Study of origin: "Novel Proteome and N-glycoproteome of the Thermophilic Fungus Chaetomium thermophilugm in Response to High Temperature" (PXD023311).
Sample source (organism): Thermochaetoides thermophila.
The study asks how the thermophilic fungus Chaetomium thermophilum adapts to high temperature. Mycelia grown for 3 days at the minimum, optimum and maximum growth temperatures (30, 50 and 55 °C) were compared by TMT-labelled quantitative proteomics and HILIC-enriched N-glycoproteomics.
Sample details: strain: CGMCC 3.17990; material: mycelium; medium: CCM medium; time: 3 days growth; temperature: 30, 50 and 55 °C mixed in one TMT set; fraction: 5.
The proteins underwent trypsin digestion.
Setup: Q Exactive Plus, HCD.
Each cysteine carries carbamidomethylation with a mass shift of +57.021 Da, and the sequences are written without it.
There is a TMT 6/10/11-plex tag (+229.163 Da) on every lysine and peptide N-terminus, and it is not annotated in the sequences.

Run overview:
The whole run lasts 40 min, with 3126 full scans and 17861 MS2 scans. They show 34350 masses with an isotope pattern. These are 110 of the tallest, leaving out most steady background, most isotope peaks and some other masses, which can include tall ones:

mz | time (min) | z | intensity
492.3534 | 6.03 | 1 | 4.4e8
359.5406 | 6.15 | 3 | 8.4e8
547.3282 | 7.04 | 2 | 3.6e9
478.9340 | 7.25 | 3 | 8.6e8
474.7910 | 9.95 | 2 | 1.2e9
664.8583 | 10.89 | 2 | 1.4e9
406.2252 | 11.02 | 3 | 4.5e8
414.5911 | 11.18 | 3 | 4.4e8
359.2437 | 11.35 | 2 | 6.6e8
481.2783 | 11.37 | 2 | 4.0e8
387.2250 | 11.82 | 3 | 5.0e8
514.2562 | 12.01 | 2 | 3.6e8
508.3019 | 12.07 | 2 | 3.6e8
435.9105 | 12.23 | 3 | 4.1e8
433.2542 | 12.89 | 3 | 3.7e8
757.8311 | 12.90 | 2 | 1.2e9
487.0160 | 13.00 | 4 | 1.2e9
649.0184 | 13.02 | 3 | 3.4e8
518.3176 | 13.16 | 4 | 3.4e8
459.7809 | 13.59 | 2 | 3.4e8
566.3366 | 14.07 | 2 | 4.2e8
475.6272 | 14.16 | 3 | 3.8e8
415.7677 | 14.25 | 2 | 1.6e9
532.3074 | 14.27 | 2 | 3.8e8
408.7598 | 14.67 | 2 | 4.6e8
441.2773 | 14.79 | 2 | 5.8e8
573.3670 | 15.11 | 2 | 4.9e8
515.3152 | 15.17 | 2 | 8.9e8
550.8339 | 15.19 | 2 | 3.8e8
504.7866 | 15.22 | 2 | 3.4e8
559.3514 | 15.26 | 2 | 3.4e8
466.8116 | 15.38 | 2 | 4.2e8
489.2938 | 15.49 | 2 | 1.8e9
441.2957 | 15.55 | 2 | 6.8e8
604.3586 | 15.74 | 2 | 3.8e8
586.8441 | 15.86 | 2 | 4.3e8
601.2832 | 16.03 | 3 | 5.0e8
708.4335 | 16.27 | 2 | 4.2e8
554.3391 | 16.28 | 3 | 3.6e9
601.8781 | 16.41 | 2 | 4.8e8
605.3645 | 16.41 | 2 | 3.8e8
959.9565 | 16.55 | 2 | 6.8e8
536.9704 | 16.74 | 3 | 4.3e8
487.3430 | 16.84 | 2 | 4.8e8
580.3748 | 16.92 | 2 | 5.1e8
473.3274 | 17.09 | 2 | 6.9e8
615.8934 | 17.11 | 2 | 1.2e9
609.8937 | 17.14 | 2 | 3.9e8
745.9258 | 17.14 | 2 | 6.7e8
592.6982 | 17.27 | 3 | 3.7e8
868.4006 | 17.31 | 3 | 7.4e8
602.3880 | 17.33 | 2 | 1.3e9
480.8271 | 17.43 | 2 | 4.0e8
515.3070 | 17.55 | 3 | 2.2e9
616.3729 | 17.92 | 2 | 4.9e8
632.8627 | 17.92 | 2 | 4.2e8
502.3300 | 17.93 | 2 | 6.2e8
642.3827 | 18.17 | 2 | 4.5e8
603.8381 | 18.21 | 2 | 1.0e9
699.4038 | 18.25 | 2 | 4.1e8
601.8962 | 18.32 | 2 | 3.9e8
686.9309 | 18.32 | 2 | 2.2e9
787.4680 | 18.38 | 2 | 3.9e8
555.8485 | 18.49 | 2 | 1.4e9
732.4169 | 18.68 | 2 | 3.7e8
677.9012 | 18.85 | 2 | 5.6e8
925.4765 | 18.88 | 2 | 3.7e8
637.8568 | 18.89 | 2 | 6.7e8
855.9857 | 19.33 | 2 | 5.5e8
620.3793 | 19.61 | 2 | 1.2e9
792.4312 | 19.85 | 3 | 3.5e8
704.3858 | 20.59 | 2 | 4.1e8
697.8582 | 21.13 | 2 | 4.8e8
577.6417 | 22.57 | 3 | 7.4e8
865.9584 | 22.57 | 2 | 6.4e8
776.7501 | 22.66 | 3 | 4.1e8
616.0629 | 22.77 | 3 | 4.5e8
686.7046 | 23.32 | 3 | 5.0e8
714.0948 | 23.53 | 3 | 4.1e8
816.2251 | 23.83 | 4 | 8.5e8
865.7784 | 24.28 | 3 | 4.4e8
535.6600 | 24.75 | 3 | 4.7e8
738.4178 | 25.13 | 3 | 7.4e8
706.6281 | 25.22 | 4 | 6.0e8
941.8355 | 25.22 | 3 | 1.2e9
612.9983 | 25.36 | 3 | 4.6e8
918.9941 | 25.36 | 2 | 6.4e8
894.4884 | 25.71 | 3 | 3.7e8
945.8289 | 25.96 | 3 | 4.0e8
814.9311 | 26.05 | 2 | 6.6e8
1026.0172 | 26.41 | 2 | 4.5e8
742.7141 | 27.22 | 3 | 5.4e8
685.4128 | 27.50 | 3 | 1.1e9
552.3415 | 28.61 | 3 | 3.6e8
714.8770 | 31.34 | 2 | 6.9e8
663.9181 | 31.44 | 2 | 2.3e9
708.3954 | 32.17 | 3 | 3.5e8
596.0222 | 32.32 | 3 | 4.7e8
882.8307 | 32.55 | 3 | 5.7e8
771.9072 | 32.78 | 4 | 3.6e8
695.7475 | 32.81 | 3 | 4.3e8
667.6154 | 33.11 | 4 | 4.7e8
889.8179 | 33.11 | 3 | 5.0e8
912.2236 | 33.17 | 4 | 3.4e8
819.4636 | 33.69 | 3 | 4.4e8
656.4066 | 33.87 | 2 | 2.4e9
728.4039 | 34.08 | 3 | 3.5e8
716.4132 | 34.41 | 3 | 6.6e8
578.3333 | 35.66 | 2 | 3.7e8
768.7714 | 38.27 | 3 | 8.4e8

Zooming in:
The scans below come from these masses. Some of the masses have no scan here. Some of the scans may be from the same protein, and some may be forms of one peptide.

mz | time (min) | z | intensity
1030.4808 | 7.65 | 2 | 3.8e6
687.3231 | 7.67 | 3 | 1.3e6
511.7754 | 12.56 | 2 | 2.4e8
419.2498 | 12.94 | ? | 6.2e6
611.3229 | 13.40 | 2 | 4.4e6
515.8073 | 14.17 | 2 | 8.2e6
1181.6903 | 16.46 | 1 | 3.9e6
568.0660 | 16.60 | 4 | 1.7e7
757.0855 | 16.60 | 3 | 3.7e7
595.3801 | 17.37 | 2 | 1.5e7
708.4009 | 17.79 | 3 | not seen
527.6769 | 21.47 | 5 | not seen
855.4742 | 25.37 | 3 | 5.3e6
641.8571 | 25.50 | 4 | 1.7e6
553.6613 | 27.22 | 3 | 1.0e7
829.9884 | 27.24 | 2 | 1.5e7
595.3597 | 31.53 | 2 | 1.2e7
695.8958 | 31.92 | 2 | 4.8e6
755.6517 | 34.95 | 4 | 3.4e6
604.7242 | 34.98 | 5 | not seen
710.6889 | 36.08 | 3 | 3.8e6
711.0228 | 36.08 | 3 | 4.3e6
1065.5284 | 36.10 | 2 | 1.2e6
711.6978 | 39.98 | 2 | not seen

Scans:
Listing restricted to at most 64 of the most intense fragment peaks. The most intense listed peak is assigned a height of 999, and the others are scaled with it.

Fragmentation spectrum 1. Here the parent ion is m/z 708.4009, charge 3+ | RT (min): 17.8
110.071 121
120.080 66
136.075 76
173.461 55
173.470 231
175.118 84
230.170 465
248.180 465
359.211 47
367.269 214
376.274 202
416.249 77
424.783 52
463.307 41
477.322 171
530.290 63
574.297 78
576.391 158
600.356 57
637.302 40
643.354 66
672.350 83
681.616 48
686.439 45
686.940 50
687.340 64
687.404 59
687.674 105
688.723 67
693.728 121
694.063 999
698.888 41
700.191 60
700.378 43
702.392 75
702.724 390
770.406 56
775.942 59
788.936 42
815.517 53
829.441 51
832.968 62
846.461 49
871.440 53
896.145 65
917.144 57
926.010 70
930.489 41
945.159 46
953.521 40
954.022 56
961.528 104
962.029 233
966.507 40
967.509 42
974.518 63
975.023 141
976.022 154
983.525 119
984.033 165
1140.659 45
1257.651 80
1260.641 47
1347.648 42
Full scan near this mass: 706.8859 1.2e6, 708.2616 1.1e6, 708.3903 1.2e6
Sequence: no reliable match

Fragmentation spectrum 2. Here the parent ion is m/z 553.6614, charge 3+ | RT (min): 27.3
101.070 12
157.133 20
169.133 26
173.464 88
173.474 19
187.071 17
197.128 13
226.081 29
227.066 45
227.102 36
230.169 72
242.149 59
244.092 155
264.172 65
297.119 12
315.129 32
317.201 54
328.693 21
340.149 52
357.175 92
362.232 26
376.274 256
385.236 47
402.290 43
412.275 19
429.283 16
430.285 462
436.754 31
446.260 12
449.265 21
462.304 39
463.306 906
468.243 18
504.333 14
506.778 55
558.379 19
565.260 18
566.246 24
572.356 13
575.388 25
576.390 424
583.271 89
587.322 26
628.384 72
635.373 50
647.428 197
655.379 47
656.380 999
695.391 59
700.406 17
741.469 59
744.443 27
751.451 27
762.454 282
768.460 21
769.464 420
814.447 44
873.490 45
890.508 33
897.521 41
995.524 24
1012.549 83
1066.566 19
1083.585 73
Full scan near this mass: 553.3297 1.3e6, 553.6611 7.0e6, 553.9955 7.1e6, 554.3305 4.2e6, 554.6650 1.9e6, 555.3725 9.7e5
Sequence: SIPELQDALSK
ID confidence: confident
Ions assigned: y1 376.274, y2 463.306, y3 576.390, y4 647.428, y5 762.454, y6 890.508, b1 317.201, b2 430.285, b4 656.380, b5 769.464, b6 897.521, b7 1012.549, b8 1083.585, y3-H2O 558.379, y5-H2O 744.443, y6-NH3 873.490, y6-H2O 2+ 436.754, b2-H2O 412.275, b5-H2O 751.451, b7-NH3 995.524, b8-NH3 1066.566, a2 402.290, a4 628.384, a5 741.469, int DA 187.071, int PE 227.102, int LQ 242.149, int QD 244.092, int QDA 315.129, int LQD 357.175, int PELQ 468.243, int PELQD 583.271, imm. Q 101.070, tag ion 230.169

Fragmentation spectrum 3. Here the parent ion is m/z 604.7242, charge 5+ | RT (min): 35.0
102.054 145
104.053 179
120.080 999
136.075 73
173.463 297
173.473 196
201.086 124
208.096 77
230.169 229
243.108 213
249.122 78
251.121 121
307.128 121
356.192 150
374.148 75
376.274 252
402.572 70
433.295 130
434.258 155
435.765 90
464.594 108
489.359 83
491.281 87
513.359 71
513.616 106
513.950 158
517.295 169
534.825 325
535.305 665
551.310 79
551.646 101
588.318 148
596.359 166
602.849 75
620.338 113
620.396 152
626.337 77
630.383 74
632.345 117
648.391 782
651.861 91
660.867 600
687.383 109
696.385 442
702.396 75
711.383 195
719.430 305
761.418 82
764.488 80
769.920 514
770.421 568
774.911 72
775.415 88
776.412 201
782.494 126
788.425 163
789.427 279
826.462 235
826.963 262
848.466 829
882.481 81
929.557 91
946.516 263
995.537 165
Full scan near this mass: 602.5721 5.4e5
Sequence: GFTLAEFMNQLFAN(+0.98)HKDYGK
ID confidence: probable
Ions assigned: y1 376.274, y2 433.295, y3 596.359, y4 711.383, y5 2+ 534.825, y6 3+ 402.572, y7 2+ 660.867, y8 2+ 696.385, y8 3+ 464.594, y9 2+ 769.920, y9 3+ 513.616, y10 2+ 826.462, y10 3+ 551.310, b2 434.258, b3 535.305, b4 648.391, b5 719.430, b6 848.466, b7 995.537, y7-H2O 2+ 651.861, y8-H2O 2+ 687.383, b3-H2O 517.295, b4-H2O 630.383, a4 620.396, int AE 201.086, int NQ 243.108, int FT 249.122, int NQL 356.192, int MNQ 374.148, imm. E 102.054, imm. M 104.053, imm. F 120.080, imm. Y 136.075, tag ion 230.169, y9 3+ isotope 513.950, y10 3+ isotope 551.646, y9 2+ isotope 770.421, y10 2+ isotope 826.963

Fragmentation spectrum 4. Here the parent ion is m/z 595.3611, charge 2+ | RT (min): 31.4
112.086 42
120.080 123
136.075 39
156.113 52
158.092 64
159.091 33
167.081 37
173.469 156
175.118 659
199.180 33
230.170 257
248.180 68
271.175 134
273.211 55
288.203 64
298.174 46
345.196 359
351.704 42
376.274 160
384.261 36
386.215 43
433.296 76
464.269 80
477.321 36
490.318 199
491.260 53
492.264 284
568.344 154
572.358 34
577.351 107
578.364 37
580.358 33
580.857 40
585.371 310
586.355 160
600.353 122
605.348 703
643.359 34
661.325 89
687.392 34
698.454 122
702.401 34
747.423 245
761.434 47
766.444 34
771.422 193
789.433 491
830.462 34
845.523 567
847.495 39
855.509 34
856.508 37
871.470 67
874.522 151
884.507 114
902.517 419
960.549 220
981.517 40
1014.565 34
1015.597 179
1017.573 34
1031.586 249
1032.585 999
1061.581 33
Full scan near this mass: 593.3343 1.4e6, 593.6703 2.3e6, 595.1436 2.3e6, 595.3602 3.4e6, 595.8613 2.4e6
Sequence: DFLPSLLR
ID confidence: confident
Ions assigned: y1 175.118, y2 288.203, y5 585.371, y6 698.454, y7 845.523, b1 345.196, b2 492.264, b3 605.348, b4 702.401, b5 789.433, b6 902.517, b7 1015.597, y1-NH3 158.092, y2-NH3 271.175, y3-NH3 384.261, y5-NH3 568.344, b5-H2O 771.422, b6-H2O 884.507, a2 464.269, a3 577.351, a5 761.434, a6 874.522, parent-H2O 2+ 586.355, int LPS 298.174, imm. R-NH3 112.086, imm. F 120.080, tag ion 230.170

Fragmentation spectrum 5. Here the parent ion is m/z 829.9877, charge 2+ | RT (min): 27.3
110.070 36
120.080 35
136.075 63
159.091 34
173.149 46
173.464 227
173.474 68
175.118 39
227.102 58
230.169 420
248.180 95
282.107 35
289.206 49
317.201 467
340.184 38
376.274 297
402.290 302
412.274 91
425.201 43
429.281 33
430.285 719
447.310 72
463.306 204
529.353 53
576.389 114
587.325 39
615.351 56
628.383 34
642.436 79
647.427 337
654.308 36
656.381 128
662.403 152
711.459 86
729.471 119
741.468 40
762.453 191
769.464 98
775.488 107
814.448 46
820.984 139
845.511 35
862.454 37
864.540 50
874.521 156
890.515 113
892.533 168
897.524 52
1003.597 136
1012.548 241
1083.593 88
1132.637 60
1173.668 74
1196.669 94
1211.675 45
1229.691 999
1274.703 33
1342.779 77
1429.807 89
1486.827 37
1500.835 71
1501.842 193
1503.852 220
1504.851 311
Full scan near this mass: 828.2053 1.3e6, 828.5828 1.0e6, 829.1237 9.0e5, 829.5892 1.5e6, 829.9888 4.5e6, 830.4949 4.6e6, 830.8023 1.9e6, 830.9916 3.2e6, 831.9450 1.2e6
Same neutral mass as scan 2, at another charge and at about the same time. Shared peaks include scan 2's b7, b8, y1, y2, y3, y4, y5 and y6.
Sequence: SIPELQDALSK
ID confidence: confident
Ions assigned: y1 376.274, y2 463.306, y3 576.389, y4 647.427, y5 762.453, y6 890.515, y7 1003.597, y8 1132.637, y9 1229.691, y9 2+ 615.351, y10 1342.779, b1 317.201, b2 430.285, b4 656.381, b5 769.464, b6 897.524, b7 1012.548, b8 1083.593, b9 1196.669, y9-H2O 1211.675, b2-H2O 412.274, a1 289.206, a2 402.290, a4 628.383, a5 741.468, parent-H2O 2+ 820.984, int PE 227.102, int IPE 340.184, int PELQDA 654.308, tag ion 230.169

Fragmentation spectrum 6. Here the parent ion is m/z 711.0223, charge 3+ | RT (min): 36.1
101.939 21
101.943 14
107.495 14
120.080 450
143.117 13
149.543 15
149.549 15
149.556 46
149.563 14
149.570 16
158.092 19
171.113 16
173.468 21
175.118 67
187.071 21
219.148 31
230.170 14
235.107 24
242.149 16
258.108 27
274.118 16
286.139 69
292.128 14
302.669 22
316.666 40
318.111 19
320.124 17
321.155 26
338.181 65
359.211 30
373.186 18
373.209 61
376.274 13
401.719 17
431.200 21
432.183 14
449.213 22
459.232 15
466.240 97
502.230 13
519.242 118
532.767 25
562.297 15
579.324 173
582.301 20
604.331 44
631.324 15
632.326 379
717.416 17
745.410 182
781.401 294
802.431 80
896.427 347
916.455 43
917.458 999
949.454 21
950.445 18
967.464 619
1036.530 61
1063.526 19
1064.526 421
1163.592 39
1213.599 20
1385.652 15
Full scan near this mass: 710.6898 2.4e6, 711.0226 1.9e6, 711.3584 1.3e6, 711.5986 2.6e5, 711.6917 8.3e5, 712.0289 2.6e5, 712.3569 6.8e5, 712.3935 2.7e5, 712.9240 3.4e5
Sequence: ECLLGDFVADAMLQYR as its M+1 isotope
ID confidence: confident
Ions assigned: y1 175.118, y2 338.181, y3 466.240, y4 579.324, y6 781.401, y7 896.427, y8 967.464, y10 1213.599, y12 1385.652, b1 359.211, b2 519.242, b3 632.326, b4 745.410, b5 802.431, b6 917.458, b7 1064.526, b8 1163.592, y1-NH3 158.092, y2-NH3 321.155, y3-NH3 449.213, y4-NH3 562.297, y8-H2O 949.454, y8-NH3 950.445, a3 604.331, a4 717.416, a7 1036.530, int LG-CO 143.117, int LG 171.113, int AD 187.071, int LQ 242.149, int ADA 258.108, int LGD 286.139, int QY 292.128, int DAM 318.111, int GDF 320.124, imm. F 120.080, tag ion 230.170

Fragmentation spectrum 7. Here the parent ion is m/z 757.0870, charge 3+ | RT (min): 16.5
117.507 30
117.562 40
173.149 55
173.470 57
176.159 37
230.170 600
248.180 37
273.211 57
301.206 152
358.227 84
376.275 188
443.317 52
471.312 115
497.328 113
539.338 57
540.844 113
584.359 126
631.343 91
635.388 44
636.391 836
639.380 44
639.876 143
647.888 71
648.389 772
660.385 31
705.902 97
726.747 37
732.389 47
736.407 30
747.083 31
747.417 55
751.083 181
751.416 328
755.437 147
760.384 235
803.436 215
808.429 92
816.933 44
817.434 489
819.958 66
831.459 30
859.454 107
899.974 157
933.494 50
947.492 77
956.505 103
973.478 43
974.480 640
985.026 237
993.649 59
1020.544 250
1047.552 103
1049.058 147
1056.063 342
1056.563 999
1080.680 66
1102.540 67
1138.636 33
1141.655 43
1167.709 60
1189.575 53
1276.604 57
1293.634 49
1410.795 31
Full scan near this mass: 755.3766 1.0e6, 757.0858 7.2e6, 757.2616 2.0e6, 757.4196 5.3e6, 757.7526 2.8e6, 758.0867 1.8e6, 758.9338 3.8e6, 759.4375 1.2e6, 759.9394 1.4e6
Sequence: AGLCEVDQSSKPYK
ID confidence: confident
Ions assigned: y1 376.275, y2 539.338, y3 636.391, y4 993.649, y4 2+ 497.328, y5 1080.680, y5 2+ 540.844, y6 1167.709, y6 2+ 584.359, y7 2+ 648.389, y8 1410.795, y8 2+ 705.902, y9 2+ 755.437, y10 2+ 819.958, y11 2+ 899.974, y13 2+ 985.026, b1 301.206, b2 358.227, b3 471.312, b4 631.343, b5 760.384, b6 859.454, b7 974.480, b8 1102.540, b9 1189.575, b10 1276.604, b11 2+ 817.434, b13 2+ 947.492, y7-H2O 2+ 639.380, y7-NH3 2+ 639.876, b11-H2O 2+ 808.429, a1 273.211, a3 443.317, a5 732.389, a6 831.459, parent-H2O 3+ 751.083, parent-NH3 3+ 751.416, int QSSK 660.385, tag ion 230.170

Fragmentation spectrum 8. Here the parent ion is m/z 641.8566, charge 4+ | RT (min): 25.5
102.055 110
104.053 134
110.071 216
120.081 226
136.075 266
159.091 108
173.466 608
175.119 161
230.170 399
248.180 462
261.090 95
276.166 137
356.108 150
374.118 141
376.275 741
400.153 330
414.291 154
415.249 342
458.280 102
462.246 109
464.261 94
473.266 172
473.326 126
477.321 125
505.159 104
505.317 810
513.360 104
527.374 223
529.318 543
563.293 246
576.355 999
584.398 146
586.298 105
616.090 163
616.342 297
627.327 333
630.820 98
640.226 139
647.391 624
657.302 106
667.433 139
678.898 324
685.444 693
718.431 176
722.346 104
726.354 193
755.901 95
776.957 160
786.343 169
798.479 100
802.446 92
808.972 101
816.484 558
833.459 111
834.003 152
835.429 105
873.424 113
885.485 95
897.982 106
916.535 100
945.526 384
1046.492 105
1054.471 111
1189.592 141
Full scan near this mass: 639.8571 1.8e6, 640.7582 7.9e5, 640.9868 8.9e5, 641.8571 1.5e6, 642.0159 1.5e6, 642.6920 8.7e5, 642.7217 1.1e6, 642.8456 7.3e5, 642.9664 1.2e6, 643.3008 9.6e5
Sequence: DLALQDGGKPVLIEAM(+15.99)TYR
ID confidence: confident
Ions assigned: y1 175.119, y5 657.302, y6 786.343, y14 2+ 897.982, b2 458.280, b3 529.318, b6 885.485, b9 2+ 678.898, b11 2+ 776.957, y6-CH4SO 722.346, y7-CH4SO 835.429, imm. E 102.055, imm. M 104.053, imm. Y 136.075, tag ion 230.170

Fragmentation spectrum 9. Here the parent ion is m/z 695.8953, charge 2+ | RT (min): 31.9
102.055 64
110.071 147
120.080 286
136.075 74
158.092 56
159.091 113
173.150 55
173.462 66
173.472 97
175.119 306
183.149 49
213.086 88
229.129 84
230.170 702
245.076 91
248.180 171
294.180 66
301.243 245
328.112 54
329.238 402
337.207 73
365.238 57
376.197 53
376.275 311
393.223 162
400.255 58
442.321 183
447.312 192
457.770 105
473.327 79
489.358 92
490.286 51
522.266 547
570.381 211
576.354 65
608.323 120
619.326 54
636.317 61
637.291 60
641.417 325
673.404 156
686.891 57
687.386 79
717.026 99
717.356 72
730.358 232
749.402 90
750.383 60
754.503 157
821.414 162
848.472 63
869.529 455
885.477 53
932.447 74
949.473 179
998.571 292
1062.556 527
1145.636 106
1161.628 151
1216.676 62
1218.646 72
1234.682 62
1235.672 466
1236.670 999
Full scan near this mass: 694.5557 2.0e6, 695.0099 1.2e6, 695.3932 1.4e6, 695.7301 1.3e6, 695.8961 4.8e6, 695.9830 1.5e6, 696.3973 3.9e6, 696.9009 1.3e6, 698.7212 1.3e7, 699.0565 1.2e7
Sequence: VLQAIDEFAR
ID confidence: confident
Ions assigned: y1 175.119, y3 393.223, y4 522.266, y5 637.291, y6 750.383, y7 821.414, y8 949.473, y9 1062.556, b1 329.238, b2 442.321, b3 570.381, b4 641.417, b5 754.503, b6 869.529, b7 998.571, b8 1145.636, b9 1216.676, y1-NH3 158.092, y2-NH3 229.129, y3-NH3 376.197, y8-NH3 932.447, a1 301.243, parent-H2O 2+ 686.891, parent-NH3 2+ 687.386, int DE 245.076, imm. E 102.055, imm. F 120.080, tag ion 230.170

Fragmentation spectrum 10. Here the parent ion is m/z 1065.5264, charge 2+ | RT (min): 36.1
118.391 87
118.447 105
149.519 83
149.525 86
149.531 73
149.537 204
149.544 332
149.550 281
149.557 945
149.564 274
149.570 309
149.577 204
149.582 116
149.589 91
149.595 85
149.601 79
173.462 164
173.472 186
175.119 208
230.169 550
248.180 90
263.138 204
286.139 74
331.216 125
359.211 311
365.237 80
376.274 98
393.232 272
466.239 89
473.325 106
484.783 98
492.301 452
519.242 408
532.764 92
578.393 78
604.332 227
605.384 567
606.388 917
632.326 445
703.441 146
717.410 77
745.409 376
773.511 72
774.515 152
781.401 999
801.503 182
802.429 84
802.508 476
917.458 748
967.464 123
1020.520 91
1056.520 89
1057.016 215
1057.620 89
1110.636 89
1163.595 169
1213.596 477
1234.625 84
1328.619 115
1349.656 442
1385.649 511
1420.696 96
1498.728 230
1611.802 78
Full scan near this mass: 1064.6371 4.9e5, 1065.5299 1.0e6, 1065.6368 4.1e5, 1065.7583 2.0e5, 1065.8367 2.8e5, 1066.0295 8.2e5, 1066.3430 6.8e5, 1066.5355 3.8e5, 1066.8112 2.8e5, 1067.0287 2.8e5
Sequence: ECLLGDFVADAMLQYR
ID confidence: confident
Ions assigned: y1 175.119, y3 466.239, y6 781.401, y8 967.464, y10 1213.596, y11 1328.619, y12 1385.649, y13 1498.728, y14 1611.802, b1 359.211, b2 519.242, b3 632.326, b4 745.409, b5 802.429, b6 917.458, b8 1163.595, b9 1234.625, b10 1349.656, b11 1420.696, a1 331.216, a3 604.332, a4 717.410, parent-H2O 2+ 1056.520, parent-NH3 2+ 1057.016, int LGD 286.139, tag ion 230.169

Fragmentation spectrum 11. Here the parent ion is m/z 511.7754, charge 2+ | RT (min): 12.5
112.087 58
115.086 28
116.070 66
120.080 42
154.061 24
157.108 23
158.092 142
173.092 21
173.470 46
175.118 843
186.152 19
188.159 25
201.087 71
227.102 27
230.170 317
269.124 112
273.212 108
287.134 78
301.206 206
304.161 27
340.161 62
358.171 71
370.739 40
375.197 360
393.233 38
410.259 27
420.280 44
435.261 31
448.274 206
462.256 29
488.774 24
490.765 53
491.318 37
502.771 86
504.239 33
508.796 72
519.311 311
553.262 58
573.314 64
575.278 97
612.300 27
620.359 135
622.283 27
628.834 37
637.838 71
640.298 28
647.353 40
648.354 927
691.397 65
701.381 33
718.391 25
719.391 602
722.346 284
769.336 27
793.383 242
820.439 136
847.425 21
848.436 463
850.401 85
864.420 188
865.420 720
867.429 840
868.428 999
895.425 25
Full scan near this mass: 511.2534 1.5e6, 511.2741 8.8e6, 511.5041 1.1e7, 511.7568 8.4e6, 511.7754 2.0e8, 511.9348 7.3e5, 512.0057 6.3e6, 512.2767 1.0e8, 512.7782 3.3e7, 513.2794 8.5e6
Sequence: AFAEAER
ID confidence: confident
Ions assigned: y1 175.118, y2 304.161, y3 375.197, y4 504.239, y5 575.278, y6 722.346, b1 301.206, b2 448.274, b3 519.311, b4 648.354, b5 719.391, b6 848.436, y1-H2O 157.108, y1-NH3 158.092, y2-NH3 287.134, y3-NH3 358.171, b5-H2O 701.381, a1 273.212, a2 420.280, a3 491.318, a4 620.359, a5 691.397, a6 820.439, parent-H2O 2+ 502.771, int AE-CO 173.092, int AE 201.087, imm. R-NH3 112.087, imm. F 120.080, tag ion 230.170

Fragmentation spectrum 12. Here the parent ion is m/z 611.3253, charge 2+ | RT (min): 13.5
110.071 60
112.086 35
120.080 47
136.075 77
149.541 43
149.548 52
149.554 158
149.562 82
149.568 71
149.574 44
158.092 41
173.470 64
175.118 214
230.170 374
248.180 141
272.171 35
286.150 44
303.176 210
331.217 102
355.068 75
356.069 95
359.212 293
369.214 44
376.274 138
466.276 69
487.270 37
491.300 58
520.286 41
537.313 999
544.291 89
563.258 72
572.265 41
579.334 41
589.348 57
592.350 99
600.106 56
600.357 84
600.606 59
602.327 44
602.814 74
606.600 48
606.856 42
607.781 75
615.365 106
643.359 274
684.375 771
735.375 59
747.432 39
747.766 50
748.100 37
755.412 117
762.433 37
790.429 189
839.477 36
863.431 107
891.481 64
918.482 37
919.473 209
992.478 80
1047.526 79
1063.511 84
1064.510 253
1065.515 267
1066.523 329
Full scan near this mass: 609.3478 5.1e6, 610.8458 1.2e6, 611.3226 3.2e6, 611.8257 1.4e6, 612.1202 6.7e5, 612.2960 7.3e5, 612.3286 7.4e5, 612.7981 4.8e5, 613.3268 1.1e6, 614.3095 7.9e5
Sequence: EQGVFQ(+0.98)QR
ID confidence: confident
Ions assigned: y1 175.118, y2 303.176, y6 735.375, y7 863.431, b1 359.212, b2 487.270, b3 544.291, b4 643.359, b5 790.429, b6 919.473, b7 1047.526, y1-NH3 158.092, y2-NH3 286.150, a1 331.217, a4 615.365, a5 762.433, a6 891.481, parent-NH3 2+ 602.814, imm. R-NH3 112.086, imm. F 120.080, tag ion 230.170

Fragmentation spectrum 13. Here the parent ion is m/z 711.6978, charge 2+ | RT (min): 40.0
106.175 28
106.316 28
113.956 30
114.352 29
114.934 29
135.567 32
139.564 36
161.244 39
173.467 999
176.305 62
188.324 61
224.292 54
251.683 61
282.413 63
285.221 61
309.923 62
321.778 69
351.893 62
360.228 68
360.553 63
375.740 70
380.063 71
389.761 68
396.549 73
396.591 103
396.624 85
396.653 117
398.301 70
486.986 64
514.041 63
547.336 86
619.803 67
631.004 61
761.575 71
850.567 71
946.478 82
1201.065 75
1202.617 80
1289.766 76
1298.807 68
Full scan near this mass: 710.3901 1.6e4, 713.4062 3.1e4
Sequence: none found

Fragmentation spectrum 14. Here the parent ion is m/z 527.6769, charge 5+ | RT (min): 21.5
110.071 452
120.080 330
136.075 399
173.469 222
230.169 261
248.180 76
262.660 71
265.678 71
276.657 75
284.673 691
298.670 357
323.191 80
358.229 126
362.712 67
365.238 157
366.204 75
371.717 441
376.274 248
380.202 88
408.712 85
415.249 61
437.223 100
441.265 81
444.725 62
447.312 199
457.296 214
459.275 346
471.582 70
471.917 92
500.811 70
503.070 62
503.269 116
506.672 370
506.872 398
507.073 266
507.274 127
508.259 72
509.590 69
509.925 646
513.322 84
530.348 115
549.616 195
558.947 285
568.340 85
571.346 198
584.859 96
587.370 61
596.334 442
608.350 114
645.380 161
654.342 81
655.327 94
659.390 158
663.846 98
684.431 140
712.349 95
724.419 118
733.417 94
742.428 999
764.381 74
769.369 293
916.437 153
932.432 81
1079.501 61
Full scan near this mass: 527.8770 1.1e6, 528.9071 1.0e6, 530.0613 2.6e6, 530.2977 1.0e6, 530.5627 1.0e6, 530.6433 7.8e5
Sequence: none found

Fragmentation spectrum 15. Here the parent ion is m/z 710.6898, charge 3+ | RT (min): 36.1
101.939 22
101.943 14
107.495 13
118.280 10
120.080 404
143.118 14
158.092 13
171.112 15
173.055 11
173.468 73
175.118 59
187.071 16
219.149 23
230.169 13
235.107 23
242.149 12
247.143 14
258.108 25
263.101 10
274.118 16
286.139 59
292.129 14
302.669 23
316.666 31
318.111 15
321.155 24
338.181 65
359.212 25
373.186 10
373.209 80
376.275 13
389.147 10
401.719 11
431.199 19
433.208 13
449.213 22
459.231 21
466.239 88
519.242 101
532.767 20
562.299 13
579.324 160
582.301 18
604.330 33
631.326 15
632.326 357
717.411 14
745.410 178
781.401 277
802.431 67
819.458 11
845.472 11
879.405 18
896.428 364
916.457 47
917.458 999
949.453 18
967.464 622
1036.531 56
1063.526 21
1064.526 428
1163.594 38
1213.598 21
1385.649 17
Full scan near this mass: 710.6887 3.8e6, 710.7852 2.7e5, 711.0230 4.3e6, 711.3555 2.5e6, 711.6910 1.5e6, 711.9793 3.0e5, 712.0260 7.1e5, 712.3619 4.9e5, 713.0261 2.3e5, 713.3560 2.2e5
Same neutral mass as scan 10, in a different charge state and at about the same time. The peaks in common include scan 10's b6, b8, y1, y3, y6, y8, y10 and y12.
Sequence: ECLLGDFVADAMLQYR
ID confidence: confident
Ions assigned: y1 175.118, y2 338.181, y3 466.239, y4 579.324, y6 781.401, y7 896.428, y8 967.464, y10 1213.598, y12 1385.649, b1 359.212, b2 519.242, b3 632.326, b4 745.410, b5 802.431, b6 917.458, b7 1064.526, b8 1163.594, y1-NH3 158.092, y2-NH3 321.155, y3-NH3 449.213, y4-NH3 562.299, y7-NH3 879.405, y8-H2O 949.453, a3 604.330, a4 717.411, a7 1036.531, int LG-CO 143.118, int LG 171.112, int GD 173.055, int AD 187.071, int FV-CO 219.149, int DF-CO 235.107, int LQ 242.149, int FV 247.143, int ADA 258.108, int DF 263.101, int LGD 286.139, int QY 292.129, int DAM 318.111, int ADAM 389.147, int LGDF 433.208, imm. F 120.080, tag ion 230.169

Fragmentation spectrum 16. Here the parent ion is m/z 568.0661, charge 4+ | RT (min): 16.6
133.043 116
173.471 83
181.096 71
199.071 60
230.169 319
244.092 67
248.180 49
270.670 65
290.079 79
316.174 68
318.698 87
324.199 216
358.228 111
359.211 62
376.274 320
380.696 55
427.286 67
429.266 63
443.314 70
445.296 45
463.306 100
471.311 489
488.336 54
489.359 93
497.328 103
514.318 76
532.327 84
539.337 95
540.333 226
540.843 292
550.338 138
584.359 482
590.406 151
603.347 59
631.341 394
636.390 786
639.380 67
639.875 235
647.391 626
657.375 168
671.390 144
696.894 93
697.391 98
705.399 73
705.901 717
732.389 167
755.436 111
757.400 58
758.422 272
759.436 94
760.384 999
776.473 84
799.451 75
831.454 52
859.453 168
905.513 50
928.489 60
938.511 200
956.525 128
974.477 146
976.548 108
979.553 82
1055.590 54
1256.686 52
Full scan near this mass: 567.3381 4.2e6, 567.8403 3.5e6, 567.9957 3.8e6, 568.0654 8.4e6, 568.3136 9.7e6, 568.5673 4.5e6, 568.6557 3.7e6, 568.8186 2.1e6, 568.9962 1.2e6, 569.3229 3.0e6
Same neutral mass as scan 7, at another charge and at about the same time. Shared peaks include scan 7's y1, y2, y3, y4 2+, y5 2+, y6 2+, y8 2+ and y9 2+.
Sequence: AGLCEVDQSSKPYK
ID confidence: confident
Ions assigned: y1 376.274, y2 539.337, y3 636.390, y3 2+ 318.698, y4 2+ 497.328, y5 2+ 540.843, y6 2+ 584.359, y8 2+ 705.901, y9 2+ 755.436, b2 358.228, b3 471.311, b4 631.341, b5 760.384, b6 859.453, b7 974.477, y5-NH3 2+ 532.327, y7-H2O 2+ 639.380, y7-NH3 2+ 639.875, y8-H2O 2+ 696.894, y8-NH3 2+ 697.391, a3 443.314, a4 603.347, a5 732.389, a6 831.454, int DQ 244.092, int CE 290.079, int SK-H2O 427.286, int SK 445.296, imm. C(cam) 133.043, tag ion 230.169

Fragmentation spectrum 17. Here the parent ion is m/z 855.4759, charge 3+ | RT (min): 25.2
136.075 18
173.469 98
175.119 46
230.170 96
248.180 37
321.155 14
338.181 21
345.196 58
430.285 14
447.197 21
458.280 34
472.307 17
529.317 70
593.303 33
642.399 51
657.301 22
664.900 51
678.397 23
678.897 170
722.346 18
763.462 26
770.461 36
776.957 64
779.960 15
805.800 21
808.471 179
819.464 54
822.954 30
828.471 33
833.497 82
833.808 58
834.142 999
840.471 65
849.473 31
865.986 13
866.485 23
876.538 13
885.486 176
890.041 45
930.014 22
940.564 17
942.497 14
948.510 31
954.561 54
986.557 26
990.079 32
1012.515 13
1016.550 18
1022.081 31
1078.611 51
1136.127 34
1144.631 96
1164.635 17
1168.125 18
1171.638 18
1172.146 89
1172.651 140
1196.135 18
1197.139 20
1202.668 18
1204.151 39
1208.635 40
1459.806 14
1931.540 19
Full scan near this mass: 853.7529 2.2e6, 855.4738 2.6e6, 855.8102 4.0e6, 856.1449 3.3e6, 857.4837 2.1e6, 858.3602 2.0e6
Same neutral mass as scan 8, at another charge and at about the same time. Recurring here: that scan's b2, b3, b6, b9 2+, b11 2+, y1 and y5.
Sequence: DLALQDGGKPVLIEAM(+15.99)TYR
ID confidence: confident
Ions assigned: y1 175.119, y2 338.181, y5 657.301, y8 1012.515, y10 1208.635, y13 2+ 840.471, b1 345.196, b2 458.280, b3 529.317, b4 642.399, b5 770.461, b6 885.486, b9 2+ 678.897, b11 2+ 776.957, b12 2+ 833.497, b13 2+ 890.041, b14 2+ 954.561, b15 2+ 990.079, y2-NH3 321.155, y5-CH4SO 593.303, y6-CH4SO 722.346, y8-CH4SO 948.510, y10-CH4SO 1144.631, y13-CH4SO 2+ 808.471, a2 430.285, parent-CH4SO 3+ 834.142, parent-H2O 3+ 849.473, int GGK 472.307, imm. Y 136.075, tag ion 230.170

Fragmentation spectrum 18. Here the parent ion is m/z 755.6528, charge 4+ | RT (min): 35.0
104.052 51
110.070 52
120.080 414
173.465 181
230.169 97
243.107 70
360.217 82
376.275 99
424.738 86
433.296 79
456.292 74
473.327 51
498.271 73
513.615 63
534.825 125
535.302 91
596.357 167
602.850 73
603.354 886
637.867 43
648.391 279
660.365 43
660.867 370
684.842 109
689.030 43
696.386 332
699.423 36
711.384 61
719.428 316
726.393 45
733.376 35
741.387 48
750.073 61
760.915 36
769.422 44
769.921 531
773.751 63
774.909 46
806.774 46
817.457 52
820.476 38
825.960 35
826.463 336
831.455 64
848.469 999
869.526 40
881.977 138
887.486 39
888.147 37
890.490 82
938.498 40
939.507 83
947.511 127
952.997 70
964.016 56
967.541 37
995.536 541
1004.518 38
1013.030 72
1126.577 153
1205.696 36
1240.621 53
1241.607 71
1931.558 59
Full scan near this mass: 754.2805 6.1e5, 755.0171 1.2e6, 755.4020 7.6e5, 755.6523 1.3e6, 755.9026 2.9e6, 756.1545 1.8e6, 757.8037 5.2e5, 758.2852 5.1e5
The same neutral mass as scan 3, in a different charge state and at about the same time. Recurring here: scan 3's y3, y4, y5 2+, y7 2+, y8 2+, y9 2+, y9 3+ and y10 2+.
Sequence: GFTLAEFMNQLFAN(+0.98)HKDYGK
ID confidence: confident
Ions assigned: y1 376.275, y2 433.296, y3 596.357, y4 711.384, y5 2+ 534.825, y6 1205.696, y6 2+ 603.354, y7 2+ 660.867, y8 2+ 696.386, y9 2+ 769.921, y9 3+ 513.615, y10 2+ 826.463, y11 2+ 890.490, y12 2+ 947.511, y13 2+ 1013.030, b3 535.302, b4 648.391, b5 719.428, b6 848.469, b7 995.536, b8 1126.577, b9 1240.621, y9-H2O 2+ 760.915, y10-H2O 2+ 817.457, y11-NH3 2+ 881.977, y12-H2O 2+ 938.498, y13-NH3 2+ 1004.518, a6 820.476, a7 967.541, int NQ 243.107, imm. M 104.052, imm. H 110.070, imm. F 120.080, tag ion 230.169

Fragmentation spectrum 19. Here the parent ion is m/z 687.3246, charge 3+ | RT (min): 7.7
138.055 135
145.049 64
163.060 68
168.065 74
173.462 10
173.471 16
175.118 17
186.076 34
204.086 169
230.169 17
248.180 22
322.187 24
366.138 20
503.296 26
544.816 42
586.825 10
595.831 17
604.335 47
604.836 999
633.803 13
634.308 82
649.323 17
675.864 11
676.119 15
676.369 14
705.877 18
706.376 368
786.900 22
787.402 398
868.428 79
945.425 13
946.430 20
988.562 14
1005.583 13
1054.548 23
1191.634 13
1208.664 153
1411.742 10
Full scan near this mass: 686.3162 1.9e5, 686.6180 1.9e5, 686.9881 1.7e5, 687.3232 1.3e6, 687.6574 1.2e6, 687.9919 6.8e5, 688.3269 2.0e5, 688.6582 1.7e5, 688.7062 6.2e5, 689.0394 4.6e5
Sequence: ATTN(+1054.37)ITR
ID confidence: probable
Ions assigned: y1 175.118, y5 604.335, b3 503.296, ox HexNAc fragment 138.055, ox HexNAc-2H2O 168.065, ox HexNAc-H2O 186.076, ox HexNAc 204.086, ox HexHexNAc 366.138, Y1 2+ 604.836, Y2 2+ 706.376, Y3 2+ 787.402, Y4 2+ 868.428, Y0 1005.583, Y1 1208.664, Y2 1411.742, tag ion 230.169

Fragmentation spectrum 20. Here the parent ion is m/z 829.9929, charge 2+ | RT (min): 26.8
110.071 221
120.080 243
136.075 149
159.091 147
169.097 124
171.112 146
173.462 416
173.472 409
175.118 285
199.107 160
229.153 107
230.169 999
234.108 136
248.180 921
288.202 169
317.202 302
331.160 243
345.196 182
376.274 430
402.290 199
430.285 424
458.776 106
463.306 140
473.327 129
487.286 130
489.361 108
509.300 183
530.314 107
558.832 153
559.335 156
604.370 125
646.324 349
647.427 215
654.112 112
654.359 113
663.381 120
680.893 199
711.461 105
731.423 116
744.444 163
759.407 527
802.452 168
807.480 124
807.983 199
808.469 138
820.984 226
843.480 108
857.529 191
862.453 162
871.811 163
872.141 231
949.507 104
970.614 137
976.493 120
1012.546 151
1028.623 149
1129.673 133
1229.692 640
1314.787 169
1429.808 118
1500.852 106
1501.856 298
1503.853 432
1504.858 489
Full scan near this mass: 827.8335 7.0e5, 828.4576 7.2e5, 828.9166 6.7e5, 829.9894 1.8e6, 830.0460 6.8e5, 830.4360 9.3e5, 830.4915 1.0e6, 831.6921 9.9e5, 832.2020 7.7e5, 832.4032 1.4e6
Same neutral mass as scan 2, at another charge and at about the same time. Recurring here: that scan's b1, b2, b7, y1, y2 and y4.
Sequence: SIPELQDALSK
ID confidence: probable
Ions assigned: y1 376.274, y2 463.306, y4 647.427, y9 1229.692, b1 317.202, b2 430.285, b7 1012.546, y5-H2O 744.444, y10-NH3 2+ 663.381, a2 402.290, parent-H2O 2+ 820.984, tag ion 230.169

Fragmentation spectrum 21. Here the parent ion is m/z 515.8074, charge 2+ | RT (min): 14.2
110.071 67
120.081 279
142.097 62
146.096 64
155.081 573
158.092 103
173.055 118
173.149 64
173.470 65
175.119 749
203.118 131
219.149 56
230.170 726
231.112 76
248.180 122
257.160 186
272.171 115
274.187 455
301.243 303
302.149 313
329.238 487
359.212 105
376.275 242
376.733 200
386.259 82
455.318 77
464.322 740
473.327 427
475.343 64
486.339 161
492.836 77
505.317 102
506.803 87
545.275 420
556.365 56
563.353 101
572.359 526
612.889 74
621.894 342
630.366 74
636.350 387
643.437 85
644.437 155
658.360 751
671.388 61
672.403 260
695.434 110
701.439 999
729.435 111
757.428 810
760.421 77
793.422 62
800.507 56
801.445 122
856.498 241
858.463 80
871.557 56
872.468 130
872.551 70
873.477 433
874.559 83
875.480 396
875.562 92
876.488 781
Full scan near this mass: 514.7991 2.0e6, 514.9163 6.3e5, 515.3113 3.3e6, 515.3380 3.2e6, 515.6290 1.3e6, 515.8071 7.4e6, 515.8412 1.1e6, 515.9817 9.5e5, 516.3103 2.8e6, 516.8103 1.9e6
Sequence: EGELVVR
ID confidence: probable
Ions assigned: y1 175.119, y2 274.187, y4 486.339, y6 672.403, b1 359.212, b3 545.275, b4 658.360, b5 757.428, b6 856.498, y1-NH3 158.092, y2-NH3 257.160, a4 630.366, a5 729.435, parent-H2O 2+ 506.803, tag ion 230.170

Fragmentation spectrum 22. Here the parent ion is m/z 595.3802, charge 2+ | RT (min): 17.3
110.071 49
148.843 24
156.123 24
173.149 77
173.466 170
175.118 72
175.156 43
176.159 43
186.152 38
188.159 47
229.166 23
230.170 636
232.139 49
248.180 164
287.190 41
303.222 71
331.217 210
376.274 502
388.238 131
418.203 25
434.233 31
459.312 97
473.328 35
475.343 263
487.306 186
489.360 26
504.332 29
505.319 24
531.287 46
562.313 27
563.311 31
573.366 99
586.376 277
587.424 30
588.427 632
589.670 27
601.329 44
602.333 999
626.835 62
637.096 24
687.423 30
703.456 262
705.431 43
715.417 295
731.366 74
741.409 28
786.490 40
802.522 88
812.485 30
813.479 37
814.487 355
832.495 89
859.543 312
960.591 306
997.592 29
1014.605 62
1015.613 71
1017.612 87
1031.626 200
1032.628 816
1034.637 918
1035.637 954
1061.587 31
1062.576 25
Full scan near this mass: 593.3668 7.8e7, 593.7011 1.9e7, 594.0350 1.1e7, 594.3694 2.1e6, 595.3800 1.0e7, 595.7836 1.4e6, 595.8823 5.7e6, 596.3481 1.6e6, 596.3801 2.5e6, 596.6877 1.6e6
Sequence: TGVDIVK
ID confidence: confident
Ions assigned: y1 376.274, y2 475.343, y3 588.427, y4 703.456, y5 802.522, y6 859.543, b1 331.217, b2 388.238, b3 487.306, b4 602.333, b5 715.417, b6 814.487, a1 303.222, a3 459.312, a5 687.423, a6 786.490, parent-H2O 2+ 586.376, tag ion 230.170

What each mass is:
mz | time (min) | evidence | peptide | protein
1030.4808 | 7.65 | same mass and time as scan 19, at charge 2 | ATTN(+1054.37)ITR | 5'-nucleotidase-like protein (G0SFT2)
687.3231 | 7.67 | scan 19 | ATTN(+1054.37)ITR | 5'-nucleotidase-like protein (G0SFT2)
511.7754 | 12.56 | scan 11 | AFAEAER | 2-oxoisovalerate dehydrogenase subunit alpha (G0S8V2)
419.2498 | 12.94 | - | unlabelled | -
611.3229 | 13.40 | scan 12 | EQGVFQ(+0.98)QR | 2-oxoisovalerate dehydrogenase subunit alpha (G0S8V2)
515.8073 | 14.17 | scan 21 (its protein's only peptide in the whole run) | EGELVVR | Alpha-1,2-galactosyltransferase-like protein (G0RZW6) (rests on one peptide)
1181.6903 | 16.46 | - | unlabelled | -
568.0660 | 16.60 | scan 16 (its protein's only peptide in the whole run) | AGLCEVDQSSKPYK | Pru domain-containing protein (G0SCN9) (rests on one peptide)
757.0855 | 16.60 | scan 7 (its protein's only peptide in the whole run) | AGLCEVDQSSKPYK | Pru domain-containing protein (G0SCN9) (rests on one peptide)
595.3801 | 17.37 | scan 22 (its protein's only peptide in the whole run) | TGVDIVK | Putative mitochondrial succinate-fumarate transporter protein (G0S3M5) (rests on one peptide)
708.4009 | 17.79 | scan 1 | unlabelled | -
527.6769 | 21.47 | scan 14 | unlabelled | -
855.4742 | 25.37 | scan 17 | DLALQDGGKPVLIEAM(+15.99)TYR | 2-oxoisovalerate dehydrogenase subunit alpha (G0S8V2)
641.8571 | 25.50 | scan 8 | DLALQDGGKPVLIEAM(+15.99)TYR | 2-oxoisovalerate dehydrogenase subunit alpha (G0S8V2)
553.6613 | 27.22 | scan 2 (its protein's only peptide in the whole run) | SIPELQDALSK | Ubiquitin carboxyl-terminal hydrolase (G0S0X7) (rests on one peptide)
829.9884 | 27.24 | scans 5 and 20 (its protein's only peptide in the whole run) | SIPELQDALSK | Ubiquitin carboxyl-terminal hydrolase (G0S0X7) (rests on one peptide)
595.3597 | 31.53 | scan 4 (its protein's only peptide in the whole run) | DFLPSLLR | Exportin-T (G0SHK4) (rests on one peptide)
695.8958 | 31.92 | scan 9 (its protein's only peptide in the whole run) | VLQAIDEFAR | catechol O-methyltransferase (G0S7X6) (rests on one peptide)
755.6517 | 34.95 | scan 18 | GFTLAEFMNQLFAN(+0.98)HKDYGK | 2-oxoisovalerate dehydrogenase subunit alpha (G0S8V2)
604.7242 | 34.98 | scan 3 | GFTLAEFMNQLFAN(+0.98)HKDYGK | 2-oxoisovalerate dehydrogenase subunit alpha (G0S8V2)
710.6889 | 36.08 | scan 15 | ECLLGDFVADAMLQYR | 5'-nucleotidase-like protein (G0SFT2)
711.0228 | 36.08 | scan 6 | ECLLGDFVADAMLQYR as its M+1 isotope | 5'-nucleotidase-like protein (G0SFT2)
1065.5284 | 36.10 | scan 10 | ECLLGDFVADAMLQYR | 5'-nucleotidase-like protein (G0SFT2)
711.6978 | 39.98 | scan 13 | unlabelled | -

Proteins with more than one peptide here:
- Scans 3, 8, 11, 12, 17 and 18: 4 peptides of 2-oxoisovalerate dehydrogenase subunit alpha (CTHT_0043530, G0S8V2, Chaetomium thermophilum). These scans cover residues 165-192, 326-344 and 405-411 of its 508 residues.
- Scans 6, 10, 15 and 19: 2 peptides of 5'-nucleotidase-like protein (CTHT_0072030, G0SFT2, Chaetomium thermophilum). These scans cover residues 220-226 and 362-377 of its 569 residues.